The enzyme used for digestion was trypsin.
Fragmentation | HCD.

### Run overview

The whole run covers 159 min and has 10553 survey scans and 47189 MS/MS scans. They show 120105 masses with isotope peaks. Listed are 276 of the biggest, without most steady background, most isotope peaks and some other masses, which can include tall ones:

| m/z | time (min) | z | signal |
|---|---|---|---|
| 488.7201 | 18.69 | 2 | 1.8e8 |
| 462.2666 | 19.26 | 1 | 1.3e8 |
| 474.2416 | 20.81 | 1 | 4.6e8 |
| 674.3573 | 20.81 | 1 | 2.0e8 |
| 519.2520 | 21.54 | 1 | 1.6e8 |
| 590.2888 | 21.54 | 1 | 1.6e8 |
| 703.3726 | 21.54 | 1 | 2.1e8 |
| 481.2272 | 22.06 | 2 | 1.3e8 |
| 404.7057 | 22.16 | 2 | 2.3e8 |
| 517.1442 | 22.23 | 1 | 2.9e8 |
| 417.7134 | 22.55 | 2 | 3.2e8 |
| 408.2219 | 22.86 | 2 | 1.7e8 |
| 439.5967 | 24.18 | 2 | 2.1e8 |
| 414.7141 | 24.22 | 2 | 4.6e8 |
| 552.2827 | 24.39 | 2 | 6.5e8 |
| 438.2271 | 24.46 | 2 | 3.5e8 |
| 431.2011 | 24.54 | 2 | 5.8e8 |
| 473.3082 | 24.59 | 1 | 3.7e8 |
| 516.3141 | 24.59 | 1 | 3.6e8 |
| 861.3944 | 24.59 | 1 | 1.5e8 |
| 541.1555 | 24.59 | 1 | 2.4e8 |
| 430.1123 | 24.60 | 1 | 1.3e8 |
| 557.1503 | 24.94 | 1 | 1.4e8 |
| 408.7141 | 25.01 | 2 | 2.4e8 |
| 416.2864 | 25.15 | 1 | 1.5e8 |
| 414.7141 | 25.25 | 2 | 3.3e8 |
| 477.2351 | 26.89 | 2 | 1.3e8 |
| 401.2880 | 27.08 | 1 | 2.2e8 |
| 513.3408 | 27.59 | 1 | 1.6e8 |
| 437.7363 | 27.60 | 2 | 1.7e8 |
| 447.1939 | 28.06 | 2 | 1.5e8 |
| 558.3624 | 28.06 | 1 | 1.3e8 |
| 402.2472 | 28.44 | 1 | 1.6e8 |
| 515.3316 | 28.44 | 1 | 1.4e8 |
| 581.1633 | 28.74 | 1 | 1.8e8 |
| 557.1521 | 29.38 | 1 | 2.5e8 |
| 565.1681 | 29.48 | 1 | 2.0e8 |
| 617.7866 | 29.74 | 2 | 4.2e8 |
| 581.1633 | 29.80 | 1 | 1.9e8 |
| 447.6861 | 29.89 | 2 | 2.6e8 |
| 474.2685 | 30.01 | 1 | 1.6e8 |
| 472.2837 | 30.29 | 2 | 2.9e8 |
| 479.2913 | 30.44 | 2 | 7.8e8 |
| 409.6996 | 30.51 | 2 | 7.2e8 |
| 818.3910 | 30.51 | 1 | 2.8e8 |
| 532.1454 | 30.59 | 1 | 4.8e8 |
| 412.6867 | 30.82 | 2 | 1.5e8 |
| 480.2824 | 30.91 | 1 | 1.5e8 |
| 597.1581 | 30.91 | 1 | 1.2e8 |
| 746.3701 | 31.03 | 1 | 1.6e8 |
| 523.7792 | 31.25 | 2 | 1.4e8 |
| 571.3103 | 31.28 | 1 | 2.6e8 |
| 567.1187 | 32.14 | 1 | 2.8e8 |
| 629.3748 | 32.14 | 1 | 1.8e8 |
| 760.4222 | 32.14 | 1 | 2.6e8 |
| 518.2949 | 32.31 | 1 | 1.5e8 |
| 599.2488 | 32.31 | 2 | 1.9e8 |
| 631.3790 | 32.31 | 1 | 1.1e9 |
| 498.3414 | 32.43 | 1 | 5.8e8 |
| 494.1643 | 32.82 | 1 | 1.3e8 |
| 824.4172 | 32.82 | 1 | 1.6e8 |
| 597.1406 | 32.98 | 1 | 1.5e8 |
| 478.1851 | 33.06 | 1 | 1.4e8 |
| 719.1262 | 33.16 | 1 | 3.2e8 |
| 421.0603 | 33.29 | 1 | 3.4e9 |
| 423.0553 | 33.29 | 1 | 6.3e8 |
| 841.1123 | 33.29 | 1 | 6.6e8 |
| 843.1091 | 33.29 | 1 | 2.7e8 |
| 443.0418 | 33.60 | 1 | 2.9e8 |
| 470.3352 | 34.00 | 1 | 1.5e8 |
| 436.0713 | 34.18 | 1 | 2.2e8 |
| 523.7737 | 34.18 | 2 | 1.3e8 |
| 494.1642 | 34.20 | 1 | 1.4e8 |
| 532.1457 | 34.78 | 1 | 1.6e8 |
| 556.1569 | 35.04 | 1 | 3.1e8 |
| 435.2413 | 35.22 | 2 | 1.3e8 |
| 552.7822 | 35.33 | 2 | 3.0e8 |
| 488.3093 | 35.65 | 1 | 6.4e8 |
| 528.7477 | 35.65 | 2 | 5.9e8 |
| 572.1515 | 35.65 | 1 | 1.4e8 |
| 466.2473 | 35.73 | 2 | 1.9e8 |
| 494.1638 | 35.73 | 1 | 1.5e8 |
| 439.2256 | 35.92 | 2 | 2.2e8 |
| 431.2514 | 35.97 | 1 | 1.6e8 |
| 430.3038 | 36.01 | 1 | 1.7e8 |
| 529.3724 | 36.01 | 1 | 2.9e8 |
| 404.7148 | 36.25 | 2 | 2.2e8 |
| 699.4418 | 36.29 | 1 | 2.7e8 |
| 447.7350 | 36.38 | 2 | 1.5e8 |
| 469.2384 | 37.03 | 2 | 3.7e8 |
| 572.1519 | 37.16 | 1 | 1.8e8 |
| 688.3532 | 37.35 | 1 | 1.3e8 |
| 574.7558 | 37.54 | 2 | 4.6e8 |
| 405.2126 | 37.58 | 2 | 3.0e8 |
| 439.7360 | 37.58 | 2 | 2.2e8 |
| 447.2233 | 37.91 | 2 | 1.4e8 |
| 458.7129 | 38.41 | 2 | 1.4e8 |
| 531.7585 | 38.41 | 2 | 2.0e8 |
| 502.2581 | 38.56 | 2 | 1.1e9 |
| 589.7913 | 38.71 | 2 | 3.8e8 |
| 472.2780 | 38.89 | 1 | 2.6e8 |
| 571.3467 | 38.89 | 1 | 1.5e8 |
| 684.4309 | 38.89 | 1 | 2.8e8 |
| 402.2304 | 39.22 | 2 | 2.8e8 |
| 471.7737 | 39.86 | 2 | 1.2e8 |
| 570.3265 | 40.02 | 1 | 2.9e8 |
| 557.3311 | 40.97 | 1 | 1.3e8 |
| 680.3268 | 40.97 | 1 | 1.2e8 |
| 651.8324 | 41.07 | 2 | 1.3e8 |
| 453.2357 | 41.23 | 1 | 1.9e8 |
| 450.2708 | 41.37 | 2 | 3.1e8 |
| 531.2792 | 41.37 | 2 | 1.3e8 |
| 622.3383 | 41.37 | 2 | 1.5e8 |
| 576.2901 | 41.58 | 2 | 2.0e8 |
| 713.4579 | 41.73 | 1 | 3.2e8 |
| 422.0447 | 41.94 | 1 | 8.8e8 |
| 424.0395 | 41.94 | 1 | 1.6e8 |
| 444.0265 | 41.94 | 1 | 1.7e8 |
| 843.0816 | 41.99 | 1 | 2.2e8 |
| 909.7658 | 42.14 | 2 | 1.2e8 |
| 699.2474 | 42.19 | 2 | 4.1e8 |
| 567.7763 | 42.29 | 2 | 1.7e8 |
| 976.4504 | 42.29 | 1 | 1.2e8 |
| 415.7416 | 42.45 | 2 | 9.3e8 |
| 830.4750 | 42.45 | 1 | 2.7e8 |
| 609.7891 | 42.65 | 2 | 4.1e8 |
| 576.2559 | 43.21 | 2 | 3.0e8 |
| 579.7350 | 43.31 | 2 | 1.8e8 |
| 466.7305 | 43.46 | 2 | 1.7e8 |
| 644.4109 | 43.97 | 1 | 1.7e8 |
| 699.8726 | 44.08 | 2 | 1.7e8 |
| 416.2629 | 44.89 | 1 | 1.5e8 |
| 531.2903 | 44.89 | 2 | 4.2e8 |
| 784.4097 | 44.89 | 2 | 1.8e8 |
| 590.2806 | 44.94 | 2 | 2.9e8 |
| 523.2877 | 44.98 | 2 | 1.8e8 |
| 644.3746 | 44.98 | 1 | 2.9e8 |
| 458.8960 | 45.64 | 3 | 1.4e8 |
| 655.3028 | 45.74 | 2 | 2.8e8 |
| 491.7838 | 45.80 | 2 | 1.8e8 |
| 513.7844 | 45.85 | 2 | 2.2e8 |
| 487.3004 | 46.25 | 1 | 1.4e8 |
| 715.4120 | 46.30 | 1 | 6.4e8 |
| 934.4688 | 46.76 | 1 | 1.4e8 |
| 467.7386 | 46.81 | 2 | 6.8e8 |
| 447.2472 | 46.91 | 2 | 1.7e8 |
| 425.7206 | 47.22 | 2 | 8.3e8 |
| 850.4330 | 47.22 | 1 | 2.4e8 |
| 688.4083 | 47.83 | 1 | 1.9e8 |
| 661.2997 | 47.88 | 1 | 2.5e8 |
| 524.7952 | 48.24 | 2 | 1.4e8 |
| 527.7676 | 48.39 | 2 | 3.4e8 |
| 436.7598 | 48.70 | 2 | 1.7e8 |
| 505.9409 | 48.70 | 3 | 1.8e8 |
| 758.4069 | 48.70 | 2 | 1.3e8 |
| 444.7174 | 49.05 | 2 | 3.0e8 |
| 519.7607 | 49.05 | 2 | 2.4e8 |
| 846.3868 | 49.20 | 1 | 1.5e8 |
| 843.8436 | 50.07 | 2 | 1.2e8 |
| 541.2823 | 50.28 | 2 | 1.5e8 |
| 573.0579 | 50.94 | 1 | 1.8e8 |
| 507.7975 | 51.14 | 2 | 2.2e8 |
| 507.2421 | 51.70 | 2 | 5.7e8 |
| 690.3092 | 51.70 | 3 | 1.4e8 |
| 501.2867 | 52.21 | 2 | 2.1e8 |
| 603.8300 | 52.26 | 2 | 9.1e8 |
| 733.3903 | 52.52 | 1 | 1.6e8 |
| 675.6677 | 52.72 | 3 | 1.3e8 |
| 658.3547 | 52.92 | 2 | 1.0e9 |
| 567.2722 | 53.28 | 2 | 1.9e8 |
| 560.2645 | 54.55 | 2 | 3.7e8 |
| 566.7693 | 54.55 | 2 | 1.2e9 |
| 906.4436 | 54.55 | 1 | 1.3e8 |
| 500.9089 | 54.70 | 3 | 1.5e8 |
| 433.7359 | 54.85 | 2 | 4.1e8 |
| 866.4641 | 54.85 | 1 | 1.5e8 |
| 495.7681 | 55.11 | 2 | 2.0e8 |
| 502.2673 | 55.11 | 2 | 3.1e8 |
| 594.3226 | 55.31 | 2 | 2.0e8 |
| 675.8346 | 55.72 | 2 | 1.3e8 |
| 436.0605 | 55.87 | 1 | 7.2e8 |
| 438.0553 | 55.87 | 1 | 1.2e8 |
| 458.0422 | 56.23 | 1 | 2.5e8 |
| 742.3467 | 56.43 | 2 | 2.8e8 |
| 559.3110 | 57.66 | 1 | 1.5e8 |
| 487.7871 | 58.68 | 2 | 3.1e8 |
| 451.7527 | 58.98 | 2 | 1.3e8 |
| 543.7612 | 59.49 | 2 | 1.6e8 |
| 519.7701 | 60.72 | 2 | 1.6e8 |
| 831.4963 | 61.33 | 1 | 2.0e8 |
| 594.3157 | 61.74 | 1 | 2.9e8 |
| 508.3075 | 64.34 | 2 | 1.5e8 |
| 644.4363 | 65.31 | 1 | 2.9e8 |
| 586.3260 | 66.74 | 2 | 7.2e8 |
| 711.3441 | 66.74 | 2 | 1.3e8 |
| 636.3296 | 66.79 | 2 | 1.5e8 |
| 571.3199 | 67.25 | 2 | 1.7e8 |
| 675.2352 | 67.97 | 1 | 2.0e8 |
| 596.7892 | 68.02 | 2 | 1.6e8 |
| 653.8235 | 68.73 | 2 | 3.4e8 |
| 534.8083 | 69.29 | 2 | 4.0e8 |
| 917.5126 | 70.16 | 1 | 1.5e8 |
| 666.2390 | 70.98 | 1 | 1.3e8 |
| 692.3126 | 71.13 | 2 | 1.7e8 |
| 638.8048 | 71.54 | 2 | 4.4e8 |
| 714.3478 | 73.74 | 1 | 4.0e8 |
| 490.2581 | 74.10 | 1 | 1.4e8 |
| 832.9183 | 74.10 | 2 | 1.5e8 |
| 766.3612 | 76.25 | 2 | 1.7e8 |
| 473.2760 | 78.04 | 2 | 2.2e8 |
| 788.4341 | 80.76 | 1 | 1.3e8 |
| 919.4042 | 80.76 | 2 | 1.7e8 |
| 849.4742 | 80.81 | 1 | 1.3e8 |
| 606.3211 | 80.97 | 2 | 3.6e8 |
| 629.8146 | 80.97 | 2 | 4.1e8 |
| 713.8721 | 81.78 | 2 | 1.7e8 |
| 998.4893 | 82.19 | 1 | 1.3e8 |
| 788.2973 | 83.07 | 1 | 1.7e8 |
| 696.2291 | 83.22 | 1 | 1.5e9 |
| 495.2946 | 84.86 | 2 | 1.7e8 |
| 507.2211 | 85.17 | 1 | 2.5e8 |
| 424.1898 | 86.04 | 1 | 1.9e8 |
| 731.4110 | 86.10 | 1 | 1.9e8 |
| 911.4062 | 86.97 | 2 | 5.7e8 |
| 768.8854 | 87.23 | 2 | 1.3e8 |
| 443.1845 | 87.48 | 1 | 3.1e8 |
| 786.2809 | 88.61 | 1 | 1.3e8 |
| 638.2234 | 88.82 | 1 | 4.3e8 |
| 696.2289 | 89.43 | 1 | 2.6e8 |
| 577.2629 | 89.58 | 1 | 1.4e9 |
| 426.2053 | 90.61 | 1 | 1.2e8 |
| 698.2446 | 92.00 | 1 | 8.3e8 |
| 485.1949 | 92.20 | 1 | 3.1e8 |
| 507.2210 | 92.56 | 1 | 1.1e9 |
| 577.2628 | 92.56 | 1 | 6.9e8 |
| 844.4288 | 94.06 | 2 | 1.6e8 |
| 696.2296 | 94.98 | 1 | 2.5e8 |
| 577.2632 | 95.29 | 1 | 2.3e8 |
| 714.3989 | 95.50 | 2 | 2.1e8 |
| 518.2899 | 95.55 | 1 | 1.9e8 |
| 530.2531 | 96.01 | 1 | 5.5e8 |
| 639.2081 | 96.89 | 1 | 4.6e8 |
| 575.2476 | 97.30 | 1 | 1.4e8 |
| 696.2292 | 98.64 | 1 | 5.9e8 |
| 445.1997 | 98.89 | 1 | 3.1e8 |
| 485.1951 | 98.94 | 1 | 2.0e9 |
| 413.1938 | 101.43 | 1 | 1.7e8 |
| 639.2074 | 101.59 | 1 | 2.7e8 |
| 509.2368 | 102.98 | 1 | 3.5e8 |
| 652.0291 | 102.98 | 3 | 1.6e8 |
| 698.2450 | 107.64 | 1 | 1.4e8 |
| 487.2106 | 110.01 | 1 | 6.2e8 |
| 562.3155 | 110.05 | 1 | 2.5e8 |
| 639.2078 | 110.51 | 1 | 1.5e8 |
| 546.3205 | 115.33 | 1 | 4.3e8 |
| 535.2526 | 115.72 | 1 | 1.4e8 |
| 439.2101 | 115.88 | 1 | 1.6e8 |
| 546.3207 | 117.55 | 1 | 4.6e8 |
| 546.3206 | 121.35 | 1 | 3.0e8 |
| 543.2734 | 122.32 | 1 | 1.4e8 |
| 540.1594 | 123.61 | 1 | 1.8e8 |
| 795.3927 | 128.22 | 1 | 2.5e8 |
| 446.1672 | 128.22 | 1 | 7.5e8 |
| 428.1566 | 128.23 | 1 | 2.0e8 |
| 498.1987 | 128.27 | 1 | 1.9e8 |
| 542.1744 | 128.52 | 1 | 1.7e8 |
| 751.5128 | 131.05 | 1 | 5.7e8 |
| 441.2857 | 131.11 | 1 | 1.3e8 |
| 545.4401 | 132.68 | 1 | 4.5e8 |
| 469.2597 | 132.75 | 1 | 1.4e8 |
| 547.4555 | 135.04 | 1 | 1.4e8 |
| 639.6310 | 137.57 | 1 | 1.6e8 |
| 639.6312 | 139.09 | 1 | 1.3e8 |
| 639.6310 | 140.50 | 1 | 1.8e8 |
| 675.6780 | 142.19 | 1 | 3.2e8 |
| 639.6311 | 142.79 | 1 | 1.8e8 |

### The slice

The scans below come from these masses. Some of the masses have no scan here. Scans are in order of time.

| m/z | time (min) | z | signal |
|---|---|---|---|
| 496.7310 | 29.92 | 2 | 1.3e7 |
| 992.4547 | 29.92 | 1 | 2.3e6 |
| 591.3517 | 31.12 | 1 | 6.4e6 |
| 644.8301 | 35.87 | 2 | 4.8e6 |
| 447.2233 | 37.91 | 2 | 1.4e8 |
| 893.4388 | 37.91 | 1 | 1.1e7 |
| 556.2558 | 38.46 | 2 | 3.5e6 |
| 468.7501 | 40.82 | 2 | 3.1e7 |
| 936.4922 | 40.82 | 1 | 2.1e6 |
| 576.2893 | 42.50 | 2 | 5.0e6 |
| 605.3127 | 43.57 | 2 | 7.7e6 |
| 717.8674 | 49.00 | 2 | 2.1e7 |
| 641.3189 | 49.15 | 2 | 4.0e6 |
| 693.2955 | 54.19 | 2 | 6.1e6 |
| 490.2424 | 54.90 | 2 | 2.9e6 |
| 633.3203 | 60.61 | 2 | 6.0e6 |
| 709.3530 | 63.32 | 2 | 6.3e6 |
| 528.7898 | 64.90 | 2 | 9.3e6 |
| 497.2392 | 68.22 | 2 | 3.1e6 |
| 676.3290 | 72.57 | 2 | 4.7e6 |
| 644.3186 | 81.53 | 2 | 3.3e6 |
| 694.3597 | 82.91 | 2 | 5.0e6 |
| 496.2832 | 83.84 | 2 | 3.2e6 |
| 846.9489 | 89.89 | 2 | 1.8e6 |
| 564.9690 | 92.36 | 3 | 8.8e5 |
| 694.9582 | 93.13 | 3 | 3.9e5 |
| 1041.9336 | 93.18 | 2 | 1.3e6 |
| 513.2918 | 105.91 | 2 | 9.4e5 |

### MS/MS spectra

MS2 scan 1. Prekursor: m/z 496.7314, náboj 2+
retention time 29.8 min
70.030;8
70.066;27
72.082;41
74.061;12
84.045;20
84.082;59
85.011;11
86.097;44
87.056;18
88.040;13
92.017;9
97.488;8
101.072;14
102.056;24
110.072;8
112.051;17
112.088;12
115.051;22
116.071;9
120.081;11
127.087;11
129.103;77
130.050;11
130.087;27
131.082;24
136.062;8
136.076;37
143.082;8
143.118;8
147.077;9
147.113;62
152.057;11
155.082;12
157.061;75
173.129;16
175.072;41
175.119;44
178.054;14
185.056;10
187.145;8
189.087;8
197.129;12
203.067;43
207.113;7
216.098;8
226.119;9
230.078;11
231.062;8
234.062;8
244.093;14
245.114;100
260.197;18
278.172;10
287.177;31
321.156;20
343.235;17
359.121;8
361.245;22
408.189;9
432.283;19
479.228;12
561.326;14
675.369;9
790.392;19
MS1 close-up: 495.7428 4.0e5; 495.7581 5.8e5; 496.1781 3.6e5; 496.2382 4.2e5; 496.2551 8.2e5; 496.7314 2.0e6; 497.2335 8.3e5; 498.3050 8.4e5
Possible identities:
1. SDDNEATLK (confidence 99%)
Identified fragments: 74.061 is T immonium, 84.045 is E-H2O immonium, 84.082 is K-NH3 immonium, 86.097 is L/I immonium, 87.056 is N immonium, 88.040 is D immonium, 102.056 is E immonium, 129.103 is y1-H2O, 130.087 is y1-NH3, 147.113 is y1, 175.072 is a2, 185.056 is b2-H2O, 203.067 is b2, 260.197 is y2, 343.235 is y3-H2O, 359.121 is internal-DNE, 361.245 is y3, 432.283 is y4, 561.326 is y5, 675.369 is y6, 790.392 is y7

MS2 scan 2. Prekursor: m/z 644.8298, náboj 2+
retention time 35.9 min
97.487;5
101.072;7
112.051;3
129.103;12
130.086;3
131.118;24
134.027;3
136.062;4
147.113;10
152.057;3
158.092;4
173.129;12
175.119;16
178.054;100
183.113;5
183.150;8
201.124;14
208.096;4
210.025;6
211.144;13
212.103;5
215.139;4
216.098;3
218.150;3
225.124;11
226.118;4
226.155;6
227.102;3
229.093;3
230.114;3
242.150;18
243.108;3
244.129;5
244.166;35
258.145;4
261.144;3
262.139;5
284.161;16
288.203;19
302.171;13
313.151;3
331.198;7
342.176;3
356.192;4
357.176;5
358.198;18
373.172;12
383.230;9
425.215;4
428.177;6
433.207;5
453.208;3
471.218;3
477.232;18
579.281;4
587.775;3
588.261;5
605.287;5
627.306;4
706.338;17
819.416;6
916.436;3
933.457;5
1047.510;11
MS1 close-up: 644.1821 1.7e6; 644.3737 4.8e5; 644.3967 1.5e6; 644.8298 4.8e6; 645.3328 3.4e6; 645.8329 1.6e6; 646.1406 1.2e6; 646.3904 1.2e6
Possible identities:
1. LQNNLTQSQDK (confidence 99%)
Identified fragments: 101.072 is Q immonium, 129.103 is y1-H2O, 130.086 is y1-NH3, 147.113 is y1, 225.124 is b2-NH3, 242.150 is b2, 244.129 is y2-H2O, 262.139 is y2, 342.176 is internal-NNL, 356.192 is b3, 373.172 is y3-NH3, 453.208 is b4-NH3, 477.232 is y4, 579.281 is y10-H2O^2+, 588.261 is y5-NH3, 605.287 is y5, 706.338 is y6, 819.416 is y7, 916.436 is y8-NH3, 933.457 is y8, 1047.510 is y9

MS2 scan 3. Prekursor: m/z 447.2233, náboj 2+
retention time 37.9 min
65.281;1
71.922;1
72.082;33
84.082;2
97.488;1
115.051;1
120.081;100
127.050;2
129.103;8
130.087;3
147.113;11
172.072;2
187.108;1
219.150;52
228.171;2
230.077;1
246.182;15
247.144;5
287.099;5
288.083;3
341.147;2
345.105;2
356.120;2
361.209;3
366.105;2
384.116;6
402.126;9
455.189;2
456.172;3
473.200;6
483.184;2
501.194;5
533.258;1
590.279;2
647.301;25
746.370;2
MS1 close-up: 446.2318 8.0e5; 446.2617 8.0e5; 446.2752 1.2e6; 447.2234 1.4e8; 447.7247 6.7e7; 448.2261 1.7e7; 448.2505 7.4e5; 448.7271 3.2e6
Possible identities:
1. FVGGGDDVK (confidence 99%)
Identified fragments: 72.082 is V immonium, 84.082 is K-NH3 immonium, 115.051 is internal-GG, 120.081 is F immonium, 129.103 is y1-H2O, 130.087 is y1-NH3, 147.113 is y1, 172.072 is internal-GGG, 219.150 is a2, 228.171 is y2-H2O, 230.077 is internal-GGD, 246.182 is y2, 247.144 is b2, 287.099 is internal-GGGD, 288.083 is internal-GDD, 345.105 is internal-GGDD, 361.209 is y3, 533.258 is y5, 590.279 is y6, 647.301 is y7, 746.370 is y8

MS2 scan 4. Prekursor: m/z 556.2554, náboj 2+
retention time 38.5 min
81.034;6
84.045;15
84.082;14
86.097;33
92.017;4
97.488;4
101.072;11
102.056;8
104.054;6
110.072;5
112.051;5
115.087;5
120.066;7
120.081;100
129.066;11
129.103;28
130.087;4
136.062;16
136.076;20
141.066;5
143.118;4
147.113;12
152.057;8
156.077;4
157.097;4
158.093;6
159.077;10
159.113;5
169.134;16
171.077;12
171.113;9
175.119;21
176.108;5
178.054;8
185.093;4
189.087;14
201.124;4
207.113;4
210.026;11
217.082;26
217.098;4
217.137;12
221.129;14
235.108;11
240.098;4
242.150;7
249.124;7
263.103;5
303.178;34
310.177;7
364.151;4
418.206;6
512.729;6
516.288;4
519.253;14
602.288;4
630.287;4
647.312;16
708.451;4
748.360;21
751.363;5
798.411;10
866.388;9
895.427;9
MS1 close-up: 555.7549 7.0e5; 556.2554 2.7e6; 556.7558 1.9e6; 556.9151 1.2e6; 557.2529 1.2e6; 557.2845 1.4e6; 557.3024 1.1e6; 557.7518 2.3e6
Possible identities:
1. TDFTQTDGAR (confidence 99%)
Identified fragments: 84.045 is Q-NH3 immonium, 101.072 is Q immonium, 120.081 is F immonium, 158.093 is y1-NH3, 175.119 is y1, 189.087 is a2, 217.082 is b2, 303.178 is y3, 364.151 is b3, 418.206 is y4, 519.253 is y5, 630.287 is y6-NH3, 647.312 is y6, 748.360 is y7, 895.427 is y8

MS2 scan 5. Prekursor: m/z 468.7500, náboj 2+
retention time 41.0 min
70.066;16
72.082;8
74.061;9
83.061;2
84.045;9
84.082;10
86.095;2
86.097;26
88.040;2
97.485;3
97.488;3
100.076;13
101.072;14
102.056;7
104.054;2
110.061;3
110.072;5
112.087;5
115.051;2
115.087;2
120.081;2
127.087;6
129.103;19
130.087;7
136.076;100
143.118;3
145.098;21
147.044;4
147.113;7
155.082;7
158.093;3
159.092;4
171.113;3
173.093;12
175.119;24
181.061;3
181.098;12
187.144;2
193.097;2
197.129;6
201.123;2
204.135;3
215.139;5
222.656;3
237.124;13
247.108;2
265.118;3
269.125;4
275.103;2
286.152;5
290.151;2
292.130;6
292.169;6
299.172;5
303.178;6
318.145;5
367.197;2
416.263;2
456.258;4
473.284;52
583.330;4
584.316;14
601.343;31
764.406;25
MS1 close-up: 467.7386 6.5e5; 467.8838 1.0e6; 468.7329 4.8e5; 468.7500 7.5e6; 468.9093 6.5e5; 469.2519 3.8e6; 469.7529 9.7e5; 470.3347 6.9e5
Possible identities:
1. ATYQGLQR (confidence 95%)
Identified fragments: 74.061 is T immonium, 84.045 is Q-NH3 immonium, 86.097 is L/I immonium, 101.072 is Q immonium, 112.087 is R-NH3 immonium, 136.076 is Y immonium, 143.118 is internal-GL-CO, 145.098 is a2, 155.082 is b2-H2O, 158.093 is y1-NH3, 171.113 is internal-GL, 173.093 is b2, 175.119 is y1, 237.124 is internal-TY-CO, 247.108 is internal-TY-H2O, 265.118 is internal-TY, 286.152 is y2-NH3, 292.130 is internal-YQ, 299.172 is internal-QGL, 303.178 is y2, 318.145 is b3-H2O, 416.263 is y3, 456.258 is y4-NH3, 473.284 is y4, 584.316 is y5-NH3, 601.343 is y5, 764.406 is y6

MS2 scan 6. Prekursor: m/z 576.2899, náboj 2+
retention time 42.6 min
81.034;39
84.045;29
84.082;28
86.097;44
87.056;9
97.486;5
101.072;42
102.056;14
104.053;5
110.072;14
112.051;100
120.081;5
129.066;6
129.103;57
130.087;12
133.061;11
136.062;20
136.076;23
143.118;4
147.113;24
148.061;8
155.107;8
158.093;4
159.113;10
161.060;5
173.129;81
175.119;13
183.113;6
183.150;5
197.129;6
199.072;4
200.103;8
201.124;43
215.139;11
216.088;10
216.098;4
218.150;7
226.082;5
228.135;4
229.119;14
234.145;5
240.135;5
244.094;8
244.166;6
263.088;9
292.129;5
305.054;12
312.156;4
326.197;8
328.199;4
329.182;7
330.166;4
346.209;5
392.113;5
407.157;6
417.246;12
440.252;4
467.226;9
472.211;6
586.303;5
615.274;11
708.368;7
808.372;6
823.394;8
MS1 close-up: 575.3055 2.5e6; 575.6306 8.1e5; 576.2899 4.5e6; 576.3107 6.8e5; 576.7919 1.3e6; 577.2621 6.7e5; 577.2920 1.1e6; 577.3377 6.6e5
Possible identities:
1. SLQDYQAQAK (confidence 99%)
Identified fragments: 84.045 is Q-NH3 immonium, 84.082 is K-NH3 immonium, 86.097 is L/I immonium, 101.072 is Q immonium, 129.103 is y1-H2O, 130.087 is y1-NH3, 136.076 is Y immonium, 147.113 is y1, 173.129 is a2, 183.113 is b2-H2O, 201.124 is b2, 218.150 is y2, 312.156 is b3-NH3, 328.199 is y3-H2O, 329.182 is b3, 346.209 is y3, 407.157 is internal-QDY, 417.246 is y4, 467.226 is y8-H2O^2+, 708.368 is y6, 823.394 is y7

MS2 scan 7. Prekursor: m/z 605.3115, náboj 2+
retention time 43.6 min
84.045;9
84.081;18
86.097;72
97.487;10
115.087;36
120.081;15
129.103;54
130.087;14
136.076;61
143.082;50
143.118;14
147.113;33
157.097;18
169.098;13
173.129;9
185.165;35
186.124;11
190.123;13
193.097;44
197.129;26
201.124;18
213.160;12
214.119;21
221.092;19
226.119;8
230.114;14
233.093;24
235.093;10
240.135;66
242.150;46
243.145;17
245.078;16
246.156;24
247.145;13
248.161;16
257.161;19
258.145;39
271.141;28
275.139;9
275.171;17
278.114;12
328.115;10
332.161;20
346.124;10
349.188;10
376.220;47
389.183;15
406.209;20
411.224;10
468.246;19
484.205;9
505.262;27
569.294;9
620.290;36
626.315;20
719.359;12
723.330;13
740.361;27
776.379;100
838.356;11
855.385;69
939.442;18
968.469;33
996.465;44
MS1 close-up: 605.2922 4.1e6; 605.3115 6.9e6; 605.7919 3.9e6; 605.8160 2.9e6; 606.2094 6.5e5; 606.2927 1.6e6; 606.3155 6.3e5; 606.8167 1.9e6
Possible identities:
1. AAVIDNGTGYTK (confidence 99%)
Identified fragments: 84.081 is K-NH3 immonium, 86.097 is L/I immonium, 115.087 is a2, 129.103 is y1-H2O, 130.087 is y1-NH3, 136.076 is Y immonium, 143.082 is b2, 147.113 is y1, 242.150 is b3, 248.161 is y2, 411.224 is y3, 468.246 is y4, 569.294 is y5, 626.315 is y6, 723.330 is y7-NH3, 740.361 is y7, 838.356 is y8-NH3, 855.385 is y8, 968.469 is y9

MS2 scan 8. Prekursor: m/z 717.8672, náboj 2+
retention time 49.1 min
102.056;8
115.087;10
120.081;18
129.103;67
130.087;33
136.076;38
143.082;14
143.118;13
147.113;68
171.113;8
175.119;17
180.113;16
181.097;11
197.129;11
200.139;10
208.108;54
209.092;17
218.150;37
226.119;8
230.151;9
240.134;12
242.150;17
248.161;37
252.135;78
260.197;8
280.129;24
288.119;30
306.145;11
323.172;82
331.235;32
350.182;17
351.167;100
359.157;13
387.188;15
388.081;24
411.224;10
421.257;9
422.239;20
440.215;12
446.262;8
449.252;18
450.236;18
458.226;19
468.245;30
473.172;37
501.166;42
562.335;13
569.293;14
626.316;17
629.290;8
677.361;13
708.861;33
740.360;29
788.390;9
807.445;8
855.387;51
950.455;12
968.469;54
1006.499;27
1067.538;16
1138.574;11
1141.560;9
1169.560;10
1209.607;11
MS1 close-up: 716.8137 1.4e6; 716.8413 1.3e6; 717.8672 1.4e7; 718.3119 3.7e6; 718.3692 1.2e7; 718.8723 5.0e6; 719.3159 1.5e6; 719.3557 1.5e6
Compared with scan 7, this peptide measures about 225.11 Da heavier. Shared peaks include scan 7's y2, y3, y4, y5, y6, y7, y8 and y9.
Possible identities:
1. QPAAVIDNGTGYTK (confidence 99%)
Identified fragments: 115.087 is internal-AA-CO, 129.103 is y1-H2O, 130.087 is y1-NH3, 136.076 is Y immonium, 143.082 is internal-AA, 143.118 is internal-AV-CO, 147.113 is y1, 171.113 is internal-AV, 208.108 is b2-H2O, 209.092 is b2-NH3, 226.119 is b2, 230.151 is y2-H2O, 240.134 is internal-PAA, 242.150 is internal-AAV, 248.161 is y2, 280.129 is b3-NH3, 350.182 is b4-H2O, 351.167 is b4-NH3, 411.224 is y3, 449.252 is b5-H2O, 450.236 is b5-NH3, 468.245 is y4, 562.335 is b6-H2O, 569.293 is y5, 626.316 is y6, 677.361 is b7-H2O, 708.861 is precursor-H2O^2+, 740.360 is y7, 855.387 is y8, 950.455 is b10-NH3, 968.469 is y9, 1006.499 is b11-H2O, 1067.538 is y10, 1138.574 is y11, 1169.560 is b12-H2O, 1209.607 is y12

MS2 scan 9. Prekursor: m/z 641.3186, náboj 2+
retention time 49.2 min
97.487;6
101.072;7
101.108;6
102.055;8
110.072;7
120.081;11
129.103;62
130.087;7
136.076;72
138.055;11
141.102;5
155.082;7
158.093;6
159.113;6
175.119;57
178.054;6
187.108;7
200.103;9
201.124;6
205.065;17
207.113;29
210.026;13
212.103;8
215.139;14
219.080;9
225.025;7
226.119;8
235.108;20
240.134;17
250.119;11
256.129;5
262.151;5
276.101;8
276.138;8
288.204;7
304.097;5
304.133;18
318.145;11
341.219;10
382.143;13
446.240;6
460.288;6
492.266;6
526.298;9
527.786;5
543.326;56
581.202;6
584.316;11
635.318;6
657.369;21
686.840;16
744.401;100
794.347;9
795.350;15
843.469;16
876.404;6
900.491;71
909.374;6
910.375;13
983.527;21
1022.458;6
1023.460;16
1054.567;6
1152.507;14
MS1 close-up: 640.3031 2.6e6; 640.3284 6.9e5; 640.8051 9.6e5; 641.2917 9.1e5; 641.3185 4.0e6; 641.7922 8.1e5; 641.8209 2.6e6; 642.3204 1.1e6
Possible identities:
1. YAM[+15.9949]GVSNPSALR (confidence 99%)
Identified fragments: 136.076 is Y immonium, 158.093 is y1-NH3, 159.113 is internal-VS-CO, 175.119 is y1, 187.108 is internal-VS, 205.065 is internal-M[+15.9949]G, 207.113 is a2, 212.103 is internal-NP, 219.080 is internal-AM[+15.9949], 235.108 is b2, 256.129 is internal-PSA, 276.101 is internal-AM[+15.9949]G, 288.204 is y2, 304.133 is internal-M[+15.9949]GV, 318.145 is b3-CH4SO, 382.143 is b3, 526.298 is y5-NH3, 543.326 is y5, 657.369 is y6, 744.401 is y7, 843.469 is y8, 900.491 is y9, 983.527 is y10-CH4SO, 1054.567 is y11-CH4SO

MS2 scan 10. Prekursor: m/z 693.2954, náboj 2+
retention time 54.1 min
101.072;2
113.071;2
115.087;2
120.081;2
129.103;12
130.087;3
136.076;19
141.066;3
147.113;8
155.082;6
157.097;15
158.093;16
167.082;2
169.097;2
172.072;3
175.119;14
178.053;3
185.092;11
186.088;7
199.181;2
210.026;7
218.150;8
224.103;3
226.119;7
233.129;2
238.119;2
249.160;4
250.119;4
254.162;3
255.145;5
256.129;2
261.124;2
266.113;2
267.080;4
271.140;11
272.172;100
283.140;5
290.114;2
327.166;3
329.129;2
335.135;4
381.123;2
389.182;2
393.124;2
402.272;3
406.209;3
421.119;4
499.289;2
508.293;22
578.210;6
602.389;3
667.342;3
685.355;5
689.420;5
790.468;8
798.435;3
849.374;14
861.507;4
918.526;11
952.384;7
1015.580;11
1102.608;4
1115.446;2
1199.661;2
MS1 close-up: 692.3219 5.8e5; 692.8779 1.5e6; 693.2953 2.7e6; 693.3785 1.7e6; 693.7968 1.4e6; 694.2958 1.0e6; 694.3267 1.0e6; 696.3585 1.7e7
Possible identities:
1. VGNYCPYSDDPR (confidence 99%)
Identified fragments: 129.103 is a2, 136.076 is Y immonium, 157.097 is b2, 158.093 is y1-NH3, 172.072 is internal-GN, 175.119 is y1, 233.129 is internal-PY-CO, 254.162 is y2-H2O, 255.145 is y2-NH3, 261.124 is internal-PY, 267.080 is internal-YC, 271.140 is b3, 272.172 is y2, 335.135 is internal-GNY, 381.123 is internal-NYC, 578.210 is internal-PYSDD, 849.374 is y7, 952.384 is y8, 1115.446 is y9

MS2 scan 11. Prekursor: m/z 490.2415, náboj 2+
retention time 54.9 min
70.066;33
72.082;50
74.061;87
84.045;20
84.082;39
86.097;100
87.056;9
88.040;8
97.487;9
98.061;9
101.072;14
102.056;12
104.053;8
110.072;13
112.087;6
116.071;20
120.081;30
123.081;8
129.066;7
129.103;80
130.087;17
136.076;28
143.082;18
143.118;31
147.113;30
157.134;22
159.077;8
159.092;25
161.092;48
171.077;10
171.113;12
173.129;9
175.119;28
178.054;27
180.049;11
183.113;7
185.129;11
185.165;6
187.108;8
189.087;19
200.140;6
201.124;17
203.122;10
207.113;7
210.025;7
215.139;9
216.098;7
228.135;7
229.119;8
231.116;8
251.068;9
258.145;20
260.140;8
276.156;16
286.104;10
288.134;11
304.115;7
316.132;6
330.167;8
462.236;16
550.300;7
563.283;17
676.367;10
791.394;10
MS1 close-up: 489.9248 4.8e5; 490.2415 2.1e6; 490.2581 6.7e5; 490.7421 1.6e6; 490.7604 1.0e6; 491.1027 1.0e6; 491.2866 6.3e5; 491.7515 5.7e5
Possible identities:
1. TSDLTWEK (confidence 99%)
Identified fragments: 74.061 is a1, 84.045 is E-H2O immonium, 84.082 is K-NH3 immonium, 86.097 is L/I immonium, 88.040 is D immonium, 102.056 is E immonium, 129.103 is y1-H2O, 130.087 is y1-NH3, 147.113 is y1, 159.092 is W immonium, 161.092 is a2, 171.077 is b2-H2O, 189.087 is b2, 258.145 is y2-H2O, 276.156 is y2, 286.104 is b3-H2O, 304.115 is b3, 330.167 is internal-DLT, 462.236 is y3, 563.283 is y4, 676.367 is y5, 791.394 is y6

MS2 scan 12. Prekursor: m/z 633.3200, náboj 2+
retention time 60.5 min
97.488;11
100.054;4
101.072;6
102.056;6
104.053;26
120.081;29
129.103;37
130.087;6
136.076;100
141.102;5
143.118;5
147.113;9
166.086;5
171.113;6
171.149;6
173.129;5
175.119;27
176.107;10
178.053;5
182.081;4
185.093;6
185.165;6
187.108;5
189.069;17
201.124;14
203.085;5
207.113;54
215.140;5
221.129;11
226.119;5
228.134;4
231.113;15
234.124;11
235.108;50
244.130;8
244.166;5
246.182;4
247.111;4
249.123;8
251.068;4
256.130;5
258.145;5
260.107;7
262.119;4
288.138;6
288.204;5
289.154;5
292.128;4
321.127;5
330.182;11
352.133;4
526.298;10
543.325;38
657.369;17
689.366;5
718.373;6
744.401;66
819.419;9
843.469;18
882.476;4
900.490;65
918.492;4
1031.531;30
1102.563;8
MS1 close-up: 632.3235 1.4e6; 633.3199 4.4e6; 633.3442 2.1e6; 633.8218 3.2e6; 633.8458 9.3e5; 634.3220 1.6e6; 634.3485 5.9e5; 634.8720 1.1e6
Relative to scan 9, this peptide measures about 16.00 Da lighter. The peaks in common include that scan's b2, y1, y2, y5, y6, y7, y8 and y9.
Possible identities:
1. YAMGVSNPSALR (confidence 99%)
Identified fragments: 104.053 is M immonium, 136.076 is Y immonium, 175.119 is y1, 185.093 is internal-PS, 187.108 is internal-VS, 189.069 is internal-MG, 203.085 is internal-AM, 207.113 is a2, 226.119 is internal-GVS-H2O, 235.108 is b2, 244.130 is internal-GVS, 256.130 is internal-PSA, 260.107 is internal-AMG, 288.138 is internal-MGV, 288.204 is y2, 526.298 is y5-NH3, 543.325 is y5, 657.369 is y6, 744.401 is y7, 843.469 is y8, 882.476 is y9-H2O, 900.490 is y9, 1031.531 is y10, 1102.563 is y11

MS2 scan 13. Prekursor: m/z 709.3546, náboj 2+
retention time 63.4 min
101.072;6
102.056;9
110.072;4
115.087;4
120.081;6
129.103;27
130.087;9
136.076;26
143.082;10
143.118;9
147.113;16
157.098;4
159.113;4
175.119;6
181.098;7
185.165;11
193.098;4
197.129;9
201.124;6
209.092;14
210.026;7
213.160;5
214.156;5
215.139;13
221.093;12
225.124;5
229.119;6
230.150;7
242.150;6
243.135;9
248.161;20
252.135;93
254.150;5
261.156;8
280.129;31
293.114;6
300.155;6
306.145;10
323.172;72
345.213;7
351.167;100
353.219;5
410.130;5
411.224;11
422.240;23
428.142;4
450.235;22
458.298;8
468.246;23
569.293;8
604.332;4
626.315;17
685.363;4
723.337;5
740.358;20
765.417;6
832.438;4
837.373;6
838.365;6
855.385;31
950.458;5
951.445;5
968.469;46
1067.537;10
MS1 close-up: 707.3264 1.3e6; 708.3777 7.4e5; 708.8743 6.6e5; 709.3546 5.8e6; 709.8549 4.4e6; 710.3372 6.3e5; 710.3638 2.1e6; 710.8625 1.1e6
Relative to scan 8, the neutral mass is about 17.03 Da lighter. Recurring here: scan 8's y3, y4, y5, y6, y7, y8, y9 and y10. Shifted by that mass: scan 8's b2 to 209.092.
Possible identities:
1. [-17.0265]-QPAAVIDNGTGYTK (confidence 99%)
Identified fragments: 101.072 is Q immonium, 115.087 is internal-AA-CO, 129.103 is y1-H2O, 130.087 is y1-NH3, 136.076 is Y immonium, 143.082 is internal-AA, 147.113 is y1, 181.098 is a2, 185.165 is internal-VI-CO, 193.098 is internal-GY-CO, 201.124 is internal-ID-CO, 209.092 is b2, 213.160 is internal-VI, 221.093 is internal-GY, 229.119 is internal-ID, 230.150 is y2-H2O, 242.150 is internal-AAV, 248.161 is y2, 252.135 is a3, 280.129 is b3, 323.172 is a4, 351.167 is b4, 411.224 is y3, 422.240 is a5, 450.235 is b5, 468.246 is y4, 569.293 is y5, 626.315 is y6, 723.337 is y7-NH3, 740.358 is y7, 837.373 is y8-H2O, 838.365 is y8-NH3, 855.385 is y8, 950.458 is b10, 951.445 is y9-NH3, 968.469 is y9, 1067.537 is y10

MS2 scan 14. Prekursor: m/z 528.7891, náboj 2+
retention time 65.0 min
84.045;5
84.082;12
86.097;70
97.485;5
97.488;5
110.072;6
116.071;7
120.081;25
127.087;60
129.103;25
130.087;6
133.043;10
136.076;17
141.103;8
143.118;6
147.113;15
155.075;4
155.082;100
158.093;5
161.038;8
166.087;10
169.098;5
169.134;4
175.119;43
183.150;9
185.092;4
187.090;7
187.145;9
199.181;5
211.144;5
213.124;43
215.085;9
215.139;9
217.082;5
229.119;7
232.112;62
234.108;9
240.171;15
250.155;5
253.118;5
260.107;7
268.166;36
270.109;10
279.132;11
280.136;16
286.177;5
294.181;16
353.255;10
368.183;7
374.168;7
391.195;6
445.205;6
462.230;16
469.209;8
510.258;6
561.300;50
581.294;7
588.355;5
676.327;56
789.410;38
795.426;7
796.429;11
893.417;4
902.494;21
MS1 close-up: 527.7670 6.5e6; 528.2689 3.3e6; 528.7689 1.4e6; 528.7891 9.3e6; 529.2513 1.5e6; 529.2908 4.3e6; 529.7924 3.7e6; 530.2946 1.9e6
Possible identities:
1. GPLLDVATDR (confidence 99%)
Identified fragments: 86.097 is L/I immonium, 127.087 is a2, 155.082 is b2, 158.093 is y1-NH3, 175.119 is y1, 183.150 is internal-PL-CO, 211.144 is internal-PL, 217.082 is internal-TD, 229.119 is internal-LD, 240.171 is a3, 250.155 is b3-H2O, 268.166 is b3, 374.168 is y3-NH3, 391.195 is y3, 445.205 is y4-NH3, 462.230 is y4, 561.300 is y5, 676.327 is y6, 789.410 is y7, 902.494 is y8

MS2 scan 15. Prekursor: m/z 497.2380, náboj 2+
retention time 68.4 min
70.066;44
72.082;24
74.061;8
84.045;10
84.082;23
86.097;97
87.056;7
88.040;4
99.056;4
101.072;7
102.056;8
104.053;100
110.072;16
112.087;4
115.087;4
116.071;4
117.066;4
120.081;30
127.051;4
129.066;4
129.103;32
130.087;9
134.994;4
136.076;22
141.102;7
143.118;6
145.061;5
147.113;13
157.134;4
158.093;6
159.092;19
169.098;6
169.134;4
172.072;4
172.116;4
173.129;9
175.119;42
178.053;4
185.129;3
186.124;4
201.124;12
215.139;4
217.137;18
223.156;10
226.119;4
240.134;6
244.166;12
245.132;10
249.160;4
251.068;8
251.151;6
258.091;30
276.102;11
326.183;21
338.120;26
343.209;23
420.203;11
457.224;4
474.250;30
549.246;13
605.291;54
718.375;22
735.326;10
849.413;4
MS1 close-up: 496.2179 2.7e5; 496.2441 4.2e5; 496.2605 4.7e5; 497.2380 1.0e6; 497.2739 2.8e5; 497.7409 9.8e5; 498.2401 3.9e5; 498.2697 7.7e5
Possible identities:
1. GSMLMMPAR (confidence 99%)
Identified fragments: 70.066 is P immonium, 86.097 is L/I immonium, 104.053 is M immonium, 112.087 is R-NH3 immonium, 117.066 is a2, 127.051 is b2-H2O, 141.102 is internal-PA-CO, 145.061 is b2, 158.093 is y1-NH3, 169.098 is internal-PA, 175.119 is y1, 217.137 is internal-ML-CO, 245.132 is internal-ML, 258.091 is b3-H2O, 276.102 is b3, 326.183 is y3-NH3, 343.209 is y3, 457.224 is y4-NH3, 474.250 is y4, 605.291 is y5, 718.375 is y6, 849.413 is y7

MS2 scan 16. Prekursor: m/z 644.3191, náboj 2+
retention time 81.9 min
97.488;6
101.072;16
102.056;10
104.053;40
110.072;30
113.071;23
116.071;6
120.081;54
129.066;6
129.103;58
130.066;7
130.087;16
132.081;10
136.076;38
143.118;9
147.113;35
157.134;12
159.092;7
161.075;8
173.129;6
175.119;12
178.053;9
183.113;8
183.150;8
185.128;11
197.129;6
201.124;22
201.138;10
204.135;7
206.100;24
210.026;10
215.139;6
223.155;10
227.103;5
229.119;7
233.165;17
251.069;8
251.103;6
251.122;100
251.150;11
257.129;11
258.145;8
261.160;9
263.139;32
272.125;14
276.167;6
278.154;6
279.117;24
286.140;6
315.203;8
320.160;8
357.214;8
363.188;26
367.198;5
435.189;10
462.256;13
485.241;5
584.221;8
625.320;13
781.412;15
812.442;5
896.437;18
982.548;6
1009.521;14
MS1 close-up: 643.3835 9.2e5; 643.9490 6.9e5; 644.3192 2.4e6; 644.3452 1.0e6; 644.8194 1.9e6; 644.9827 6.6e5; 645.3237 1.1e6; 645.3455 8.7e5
Possible identities:
1. MFLDGVYVSEK (confidence 99%)
Identified fragments: 102.056 is E immonium, 104.053 is M immonium, 120.081 is F immonium, 129.103 is y1-H2O, 130.087 is y1-NH3, 136.076 is Y immonium, 147.113 is y1, 201.124 is internal-LD-CO, 229.119 is internal-LD, 233.165 is internal-FL-CO, 251.122 is a2, 258.145 is y2-H2O, 261.160 is internal-FL, 263.139 is internal-VY, 272.125 is internal-DGV, 279.117 is b2, 286.140 is internal-LDG, 320.160 is internal-GVY, 363.188 is y3, 435.189 is internal-DGVY, 462.256 is y4, 625.320 is y5, 781.412 is y7, 896.437 is y8, 1009.521 is y9

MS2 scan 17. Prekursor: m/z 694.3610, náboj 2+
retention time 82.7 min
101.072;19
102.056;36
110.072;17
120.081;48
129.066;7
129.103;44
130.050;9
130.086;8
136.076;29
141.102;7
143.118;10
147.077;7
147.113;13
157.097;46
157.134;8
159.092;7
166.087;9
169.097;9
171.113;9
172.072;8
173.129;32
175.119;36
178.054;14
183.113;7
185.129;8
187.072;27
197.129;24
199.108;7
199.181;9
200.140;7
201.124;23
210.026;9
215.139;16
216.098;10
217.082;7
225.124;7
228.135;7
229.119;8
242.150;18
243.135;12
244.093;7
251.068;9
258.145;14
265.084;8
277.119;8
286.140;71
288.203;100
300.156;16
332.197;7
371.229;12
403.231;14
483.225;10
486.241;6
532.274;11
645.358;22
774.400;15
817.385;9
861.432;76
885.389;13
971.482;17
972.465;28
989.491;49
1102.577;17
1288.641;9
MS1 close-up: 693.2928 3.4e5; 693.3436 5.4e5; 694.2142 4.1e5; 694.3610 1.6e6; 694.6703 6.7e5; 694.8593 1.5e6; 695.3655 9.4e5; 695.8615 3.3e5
Possible identities: no confident match

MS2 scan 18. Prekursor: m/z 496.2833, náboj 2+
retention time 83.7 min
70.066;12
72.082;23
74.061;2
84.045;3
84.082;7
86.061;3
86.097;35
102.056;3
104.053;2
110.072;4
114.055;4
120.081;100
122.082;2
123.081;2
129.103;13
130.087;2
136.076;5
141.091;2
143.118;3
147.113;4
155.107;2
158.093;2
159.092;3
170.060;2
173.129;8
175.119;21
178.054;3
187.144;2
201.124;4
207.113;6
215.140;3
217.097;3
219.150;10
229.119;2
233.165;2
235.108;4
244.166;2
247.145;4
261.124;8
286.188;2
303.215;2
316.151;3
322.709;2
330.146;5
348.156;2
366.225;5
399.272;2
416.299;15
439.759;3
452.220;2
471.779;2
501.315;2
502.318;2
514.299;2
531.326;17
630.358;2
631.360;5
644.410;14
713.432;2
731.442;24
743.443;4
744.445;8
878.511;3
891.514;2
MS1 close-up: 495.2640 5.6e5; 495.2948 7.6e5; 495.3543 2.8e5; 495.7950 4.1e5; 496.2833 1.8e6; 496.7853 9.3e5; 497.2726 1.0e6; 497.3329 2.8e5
Possible identities:
1. [+42.0106]-AFSLDLKR (confidence 99%)
Identified fragments: 84.082 is K-NH3 immonium, 86.061 is a1, 86.097 is L/I immonium, 114.055 is b1, 120.081 is F immonium, 158.093 is y1-NH3, 173.129 is internal-SL-CO, 175.119 is y1, 201.124 is internal-SL, 207.113 is internal-FS-CO, 217.097 is internal-FS-H2O, 229.119 is internal-LD, 235.108 is internal-FS, 261.124 is b2, 286.188 is y2-NH3, 303.215 is y2, 316.151 is internal-SLD, 322.709 is y5^2+, 330.146 is b3-H2O, 348.156 is b3, 366.225 is y6^2+, 399.272 is y3-NH3, 416.299 is y3, 439.759 is y7^2+, 514.299 is y4-NH3, 531.326 is y4, 644.410 is y5, 713.432 is y6-H2O, 731.442 is y6, 878.511 is y7

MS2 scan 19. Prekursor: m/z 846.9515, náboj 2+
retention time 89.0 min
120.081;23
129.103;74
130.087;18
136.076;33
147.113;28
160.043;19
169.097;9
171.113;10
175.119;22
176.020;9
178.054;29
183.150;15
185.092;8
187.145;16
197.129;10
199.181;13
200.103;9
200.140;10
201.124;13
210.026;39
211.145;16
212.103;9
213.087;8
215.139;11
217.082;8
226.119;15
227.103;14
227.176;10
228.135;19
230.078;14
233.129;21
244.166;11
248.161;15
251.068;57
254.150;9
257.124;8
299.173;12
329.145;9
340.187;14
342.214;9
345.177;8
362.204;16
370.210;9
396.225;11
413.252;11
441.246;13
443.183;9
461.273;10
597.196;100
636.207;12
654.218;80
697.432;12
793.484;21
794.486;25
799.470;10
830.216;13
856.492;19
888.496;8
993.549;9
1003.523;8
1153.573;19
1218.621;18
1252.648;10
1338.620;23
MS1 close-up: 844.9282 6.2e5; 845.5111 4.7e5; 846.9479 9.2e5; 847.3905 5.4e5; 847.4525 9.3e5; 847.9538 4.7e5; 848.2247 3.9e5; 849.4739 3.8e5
Possible identities:
1. GGIAAAVC[+57.0215]HGPAGIVNTK (confidence 99%)
Identified fragments: 129.103 is y1-H2O, 130.087 is y1-NH3, 147.113 is y1, 200.140 is a3, 228.135 is b3, 248.161 is y2, 299.173 is b4, 342.214 is a5, 345.177 is y3-NH3, 362.204 is y3, 370.210 is b5, 413.252 is a6, 441.246 is b6, 461.273 is y4, 799.470 is y8, 856.492 is y9, 993.549 is y10, 1153.573 is y11, 1252.648 is y12

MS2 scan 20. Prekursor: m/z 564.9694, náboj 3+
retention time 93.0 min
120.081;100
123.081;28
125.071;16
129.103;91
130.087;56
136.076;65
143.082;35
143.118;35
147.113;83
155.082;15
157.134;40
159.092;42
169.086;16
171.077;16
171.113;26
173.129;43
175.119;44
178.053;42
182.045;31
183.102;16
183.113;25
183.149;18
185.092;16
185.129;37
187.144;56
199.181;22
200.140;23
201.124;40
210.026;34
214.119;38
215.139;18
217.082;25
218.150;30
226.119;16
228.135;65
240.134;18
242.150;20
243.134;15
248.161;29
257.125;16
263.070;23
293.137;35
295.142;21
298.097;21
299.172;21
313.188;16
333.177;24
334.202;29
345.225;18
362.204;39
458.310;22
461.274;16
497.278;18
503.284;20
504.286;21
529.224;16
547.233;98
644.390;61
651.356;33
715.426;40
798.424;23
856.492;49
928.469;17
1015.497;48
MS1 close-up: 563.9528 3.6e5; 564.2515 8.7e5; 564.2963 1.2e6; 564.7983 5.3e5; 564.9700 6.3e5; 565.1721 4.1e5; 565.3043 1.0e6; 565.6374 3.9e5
Same neutral mass as scan 19, in a different charge state, but 4 min later. The peaks in common include scan 19's b3, b4, y1, y2, y3, y4 and y9.
Possible identities:
1. GGIAAAVC[+57.0215]HGPAGIVNTK (confidence 90%)
Identified fragments: 129.103 is y1-H2O, 130.087 is y1-NH3, 147.113 is y1, 200.140 is a3, 228.135 is b3, 248.161 is y2, 299.172 is b4, 362.204 is y3, 461.274 is y4, 497.278 is y10^2+, 856.492 is y9

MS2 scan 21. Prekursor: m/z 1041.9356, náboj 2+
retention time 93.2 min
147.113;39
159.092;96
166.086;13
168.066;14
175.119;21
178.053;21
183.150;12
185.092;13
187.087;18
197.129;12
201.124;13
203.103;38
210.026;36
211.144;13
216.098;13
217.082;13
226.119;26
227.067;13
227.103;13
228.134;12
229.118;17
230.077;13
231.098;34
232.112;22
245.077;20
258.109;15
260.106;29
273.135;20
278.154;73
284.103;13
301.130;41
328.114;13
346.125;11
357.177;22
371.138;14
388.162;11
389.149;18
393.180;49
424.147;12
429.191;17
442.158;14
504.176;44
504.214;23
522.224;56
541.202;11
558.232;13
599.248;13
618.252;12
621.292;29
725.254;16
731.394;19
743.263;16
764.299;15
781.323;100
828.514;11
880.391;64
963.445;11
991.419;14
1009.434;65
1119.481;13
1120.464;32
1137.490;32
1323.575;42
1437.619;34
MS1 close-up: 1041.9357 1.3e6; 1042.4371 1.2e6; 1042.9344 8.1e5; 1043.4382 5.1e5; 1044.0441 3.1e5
Possible identities:
1. TQ[+0.9840]DGGWNWQEVC[+57.0215]VEDMK (confidence 98%)
Identified fragments: 147.113 is y1, 159.092 is W immonium, 201.124 is internal-EV-CO, 203.103 is a2, 217.082 is internal-Q[+0.9840]D-CO, 229.118 is internal-EV, 230.077 is internal-DGG, 231.098 is b2, 232.112 is internal-VC[+57.0215]-CO, 245.077 is internal-Q[+0.9840]D, 258.109 is internal-QE, 260.106 is internal-VC[+57.0215], 273.135 is internal-WN-CO, 278.154 is y2, 301.130 is internal-WN, 328.114 is b3-H2O, 346.125 is b3, 357.177 is internal-QEV, 371.138 is internal-EVC[+57.0215]-H2O, 389.149 is internal-EVC[+57.0215], 393.180 is y3, 429.191 is internal-NWQ, 442.158 is b5-H2O, 504.176 is internal-C[+57.0215]VED, 504.214 is y4-H2O, 522.224 is y4, 558.232 is internal-NWQE, 621.292 is y5, 743.263 is b7-NH3, 764.299 is y6-NH3, 781.323 is y6, 880.391 is y7, 1009.434 is y8, 1119.481 is y9-H2O, 1120.464 is y9-NH3, 1137.490 is y9, 1323.575 is y10, 1437.619 is y11

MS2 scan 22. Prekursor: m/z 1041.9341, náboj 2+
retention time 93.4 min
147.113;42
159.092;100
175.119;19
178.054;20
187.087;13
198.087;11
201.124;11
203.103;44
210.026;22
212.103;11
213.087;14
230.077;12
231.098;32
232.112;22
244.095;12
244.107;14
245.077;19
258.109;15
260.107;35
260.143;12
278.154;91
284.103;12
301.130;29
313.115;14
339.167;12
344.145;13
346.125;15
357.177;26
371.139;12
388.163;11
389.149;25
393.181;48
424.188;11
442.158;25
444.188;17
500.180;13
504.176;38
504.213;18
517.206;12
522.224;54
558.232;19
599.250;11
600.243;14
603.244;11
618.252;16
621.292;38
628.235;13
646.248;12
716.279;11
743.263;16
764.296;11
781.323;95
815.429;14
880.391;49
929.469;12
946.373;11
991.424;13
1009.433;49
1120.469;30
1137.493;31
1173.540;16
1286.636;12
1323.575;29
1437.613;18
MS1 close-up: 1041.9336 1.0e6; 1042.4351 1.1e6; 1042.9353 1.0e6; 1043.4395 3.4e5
The same precursor as scan 21 and at about the same time. Recurring here: scan 21's y4, y5, y6, y7, y8, y9, y10 and y11.
Possible identities:
1. TQ[+0.9840]DGGWNWQEVC[+57.0215]VEDMK (confidence 98%)
Identified fragments: 147.113 is y1, 159.092 is W immonium, 203.103 is a2, 213.087 is b2-H2O, 230.077 is internal-DGG, 231.098 is b2, 232.112 is internal-VC[+57.0215]-CO, 244.107 is internal-GW, 245.077 is internal-Q[+0.9840]D, 258.109 is internal-QE, 260.107 is internal-VC[+57.0215], 260.143 is y2-H2O, 278.154 is y2, 301.130 is internal-WN, 339.167 is internal-QEV-H2O, 344.145 is internal-VED, 346.125 is b3, 357.177 is internal-QEV, 371.139 is internal-EVC[+57.0215]-H2O, 389.149 is internal-EVC[+57.0215], 393.181 is y3, 442.158 is b5-H2O, 444.188 is internal-WQE, 504.176 is internal-C[+57.0215]VED, 504.213 is y4-H2O, 517.206 is internal-QEVC[+57.0215], 522.224 is y4, 558.232 is internal-NWQE, 618.252 is a6, 621.292 is y5, 628.235 is b6-H2O, 646.248 is b6, 743.263 is b7-NH3, 764.296 is y6-NH3, 781.323 is y6, 880.391 is y7, 946.373 is b8, 1009.433 is y8, 1120.469 is y9-NH3, 1137.493 is y9, 1323.575 is y10, 1437.613 is y11

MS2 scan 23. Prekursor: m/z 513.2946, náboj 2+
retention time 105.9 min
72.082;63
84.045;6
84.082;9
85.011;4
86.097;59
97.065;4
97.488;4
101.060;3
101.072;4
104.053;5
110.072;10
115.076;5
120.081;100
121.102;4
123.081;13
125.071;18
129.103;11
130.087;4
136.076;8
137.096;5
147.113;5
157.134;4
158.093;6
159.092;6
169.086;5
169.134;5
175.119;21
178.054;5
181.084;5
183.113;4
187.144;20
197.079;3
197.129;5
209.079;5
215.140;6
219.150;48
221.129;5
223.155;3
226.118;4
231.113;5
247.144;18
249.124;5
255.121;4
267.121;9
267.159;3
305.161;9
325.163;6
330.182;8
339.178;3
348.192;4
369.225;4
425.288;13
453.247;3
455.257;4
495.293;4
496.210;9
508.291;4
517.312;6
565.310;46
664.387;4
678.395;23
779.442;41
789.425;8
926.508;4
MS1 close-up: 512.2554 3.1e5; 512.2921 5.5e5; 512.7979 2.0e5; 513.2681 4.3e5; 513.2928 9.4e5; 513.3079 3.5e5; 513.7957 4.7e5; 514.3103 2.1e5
Possible identities:
1. VFTIGSVFR (confidence 99%)
Identified fragments: 72.082 is V immonium, 86.097 is L/I immonium, 120.081 is F immonium, 158.093 is y1-NH3, 175.119 is y1, 187.144 is internal-TI-CO, 197.129 is internal-TI-H2O, 215.140 is internal-TI, 219.150 is a2, 221.129 is internal-FT-CO, 231.113 is internal-FT-H2O, 247.144 is b2, 249.124 is internal-FT, 305.161 is y2-NH3, 330.182 is b3-H2O, 348.192 is b3, 508.291 is y4, 565.310 is y5, 678.395 is y6, 779.442 is y7, 926.508 is y8

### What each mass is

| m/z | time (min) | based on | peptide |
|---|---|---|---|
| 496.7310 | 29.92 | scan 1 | SDDNEATLK |
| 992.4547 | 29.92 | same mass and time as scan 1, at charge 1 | SDDNEATLK |
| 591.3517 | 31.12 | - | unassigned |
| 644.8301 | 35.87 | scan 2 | LQNNLTQSQDK |
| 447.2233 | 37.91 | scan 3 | FVGGGDDVK |
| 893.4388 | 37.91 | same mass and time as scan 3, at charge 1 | FVGGGDDVK |
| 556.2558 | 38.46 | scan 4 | TDFTQTDGAR |
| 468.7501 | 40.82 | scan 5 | ATYQGLQR |
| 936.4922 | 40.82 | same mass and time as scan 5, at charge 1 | ATYQGLQR |
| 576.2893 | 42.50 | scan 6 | SLQDYQAQAK |
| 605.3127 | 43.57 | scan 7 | AAVIDNGTGYTK |
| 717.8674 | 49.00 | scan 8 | QPAAVIDNGTGYTK |
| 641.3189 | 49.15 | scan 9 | YAM[+15.9949]GVSNPSALR |
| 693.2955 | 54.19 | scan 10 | VGNYCPYSDDPR |
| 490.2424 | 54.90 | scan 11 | TSDLTWEK |
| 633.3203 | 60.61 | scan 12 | YAMGVSNPSALR |
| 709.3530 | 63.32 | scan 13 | [-17.0265]-QPAAVIDNGTGYTK |
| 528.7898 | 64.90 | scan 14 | GPLLDVATDR |
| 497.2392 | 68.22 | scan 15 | GSMLMMPAR |
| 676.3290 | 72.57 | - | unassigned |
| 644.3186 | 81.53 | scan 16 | MFLDGVYVSEK |
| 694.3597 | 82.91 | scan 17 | unassigned |
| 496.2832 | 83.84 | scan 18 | [+42.0106]-AFSLDLKR |
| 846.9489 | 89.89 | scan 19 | GGIAAAVC[+57.0215]HGPAGIVNTK |
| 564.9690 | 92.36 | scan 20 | GGIAAAVC[+57.0215]HGPAGIVNTK |
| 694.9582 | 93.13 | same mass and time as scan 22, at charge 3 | TQ[+0.9840]DGGWNWQEVC[+57.0215]VEDMK |
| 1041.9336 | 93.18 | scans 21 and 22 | TQ[+0.9840]DGGWNWQEVC[+57.0215]VEDMK |
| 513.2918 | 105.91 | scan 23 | VFTIGSVFR |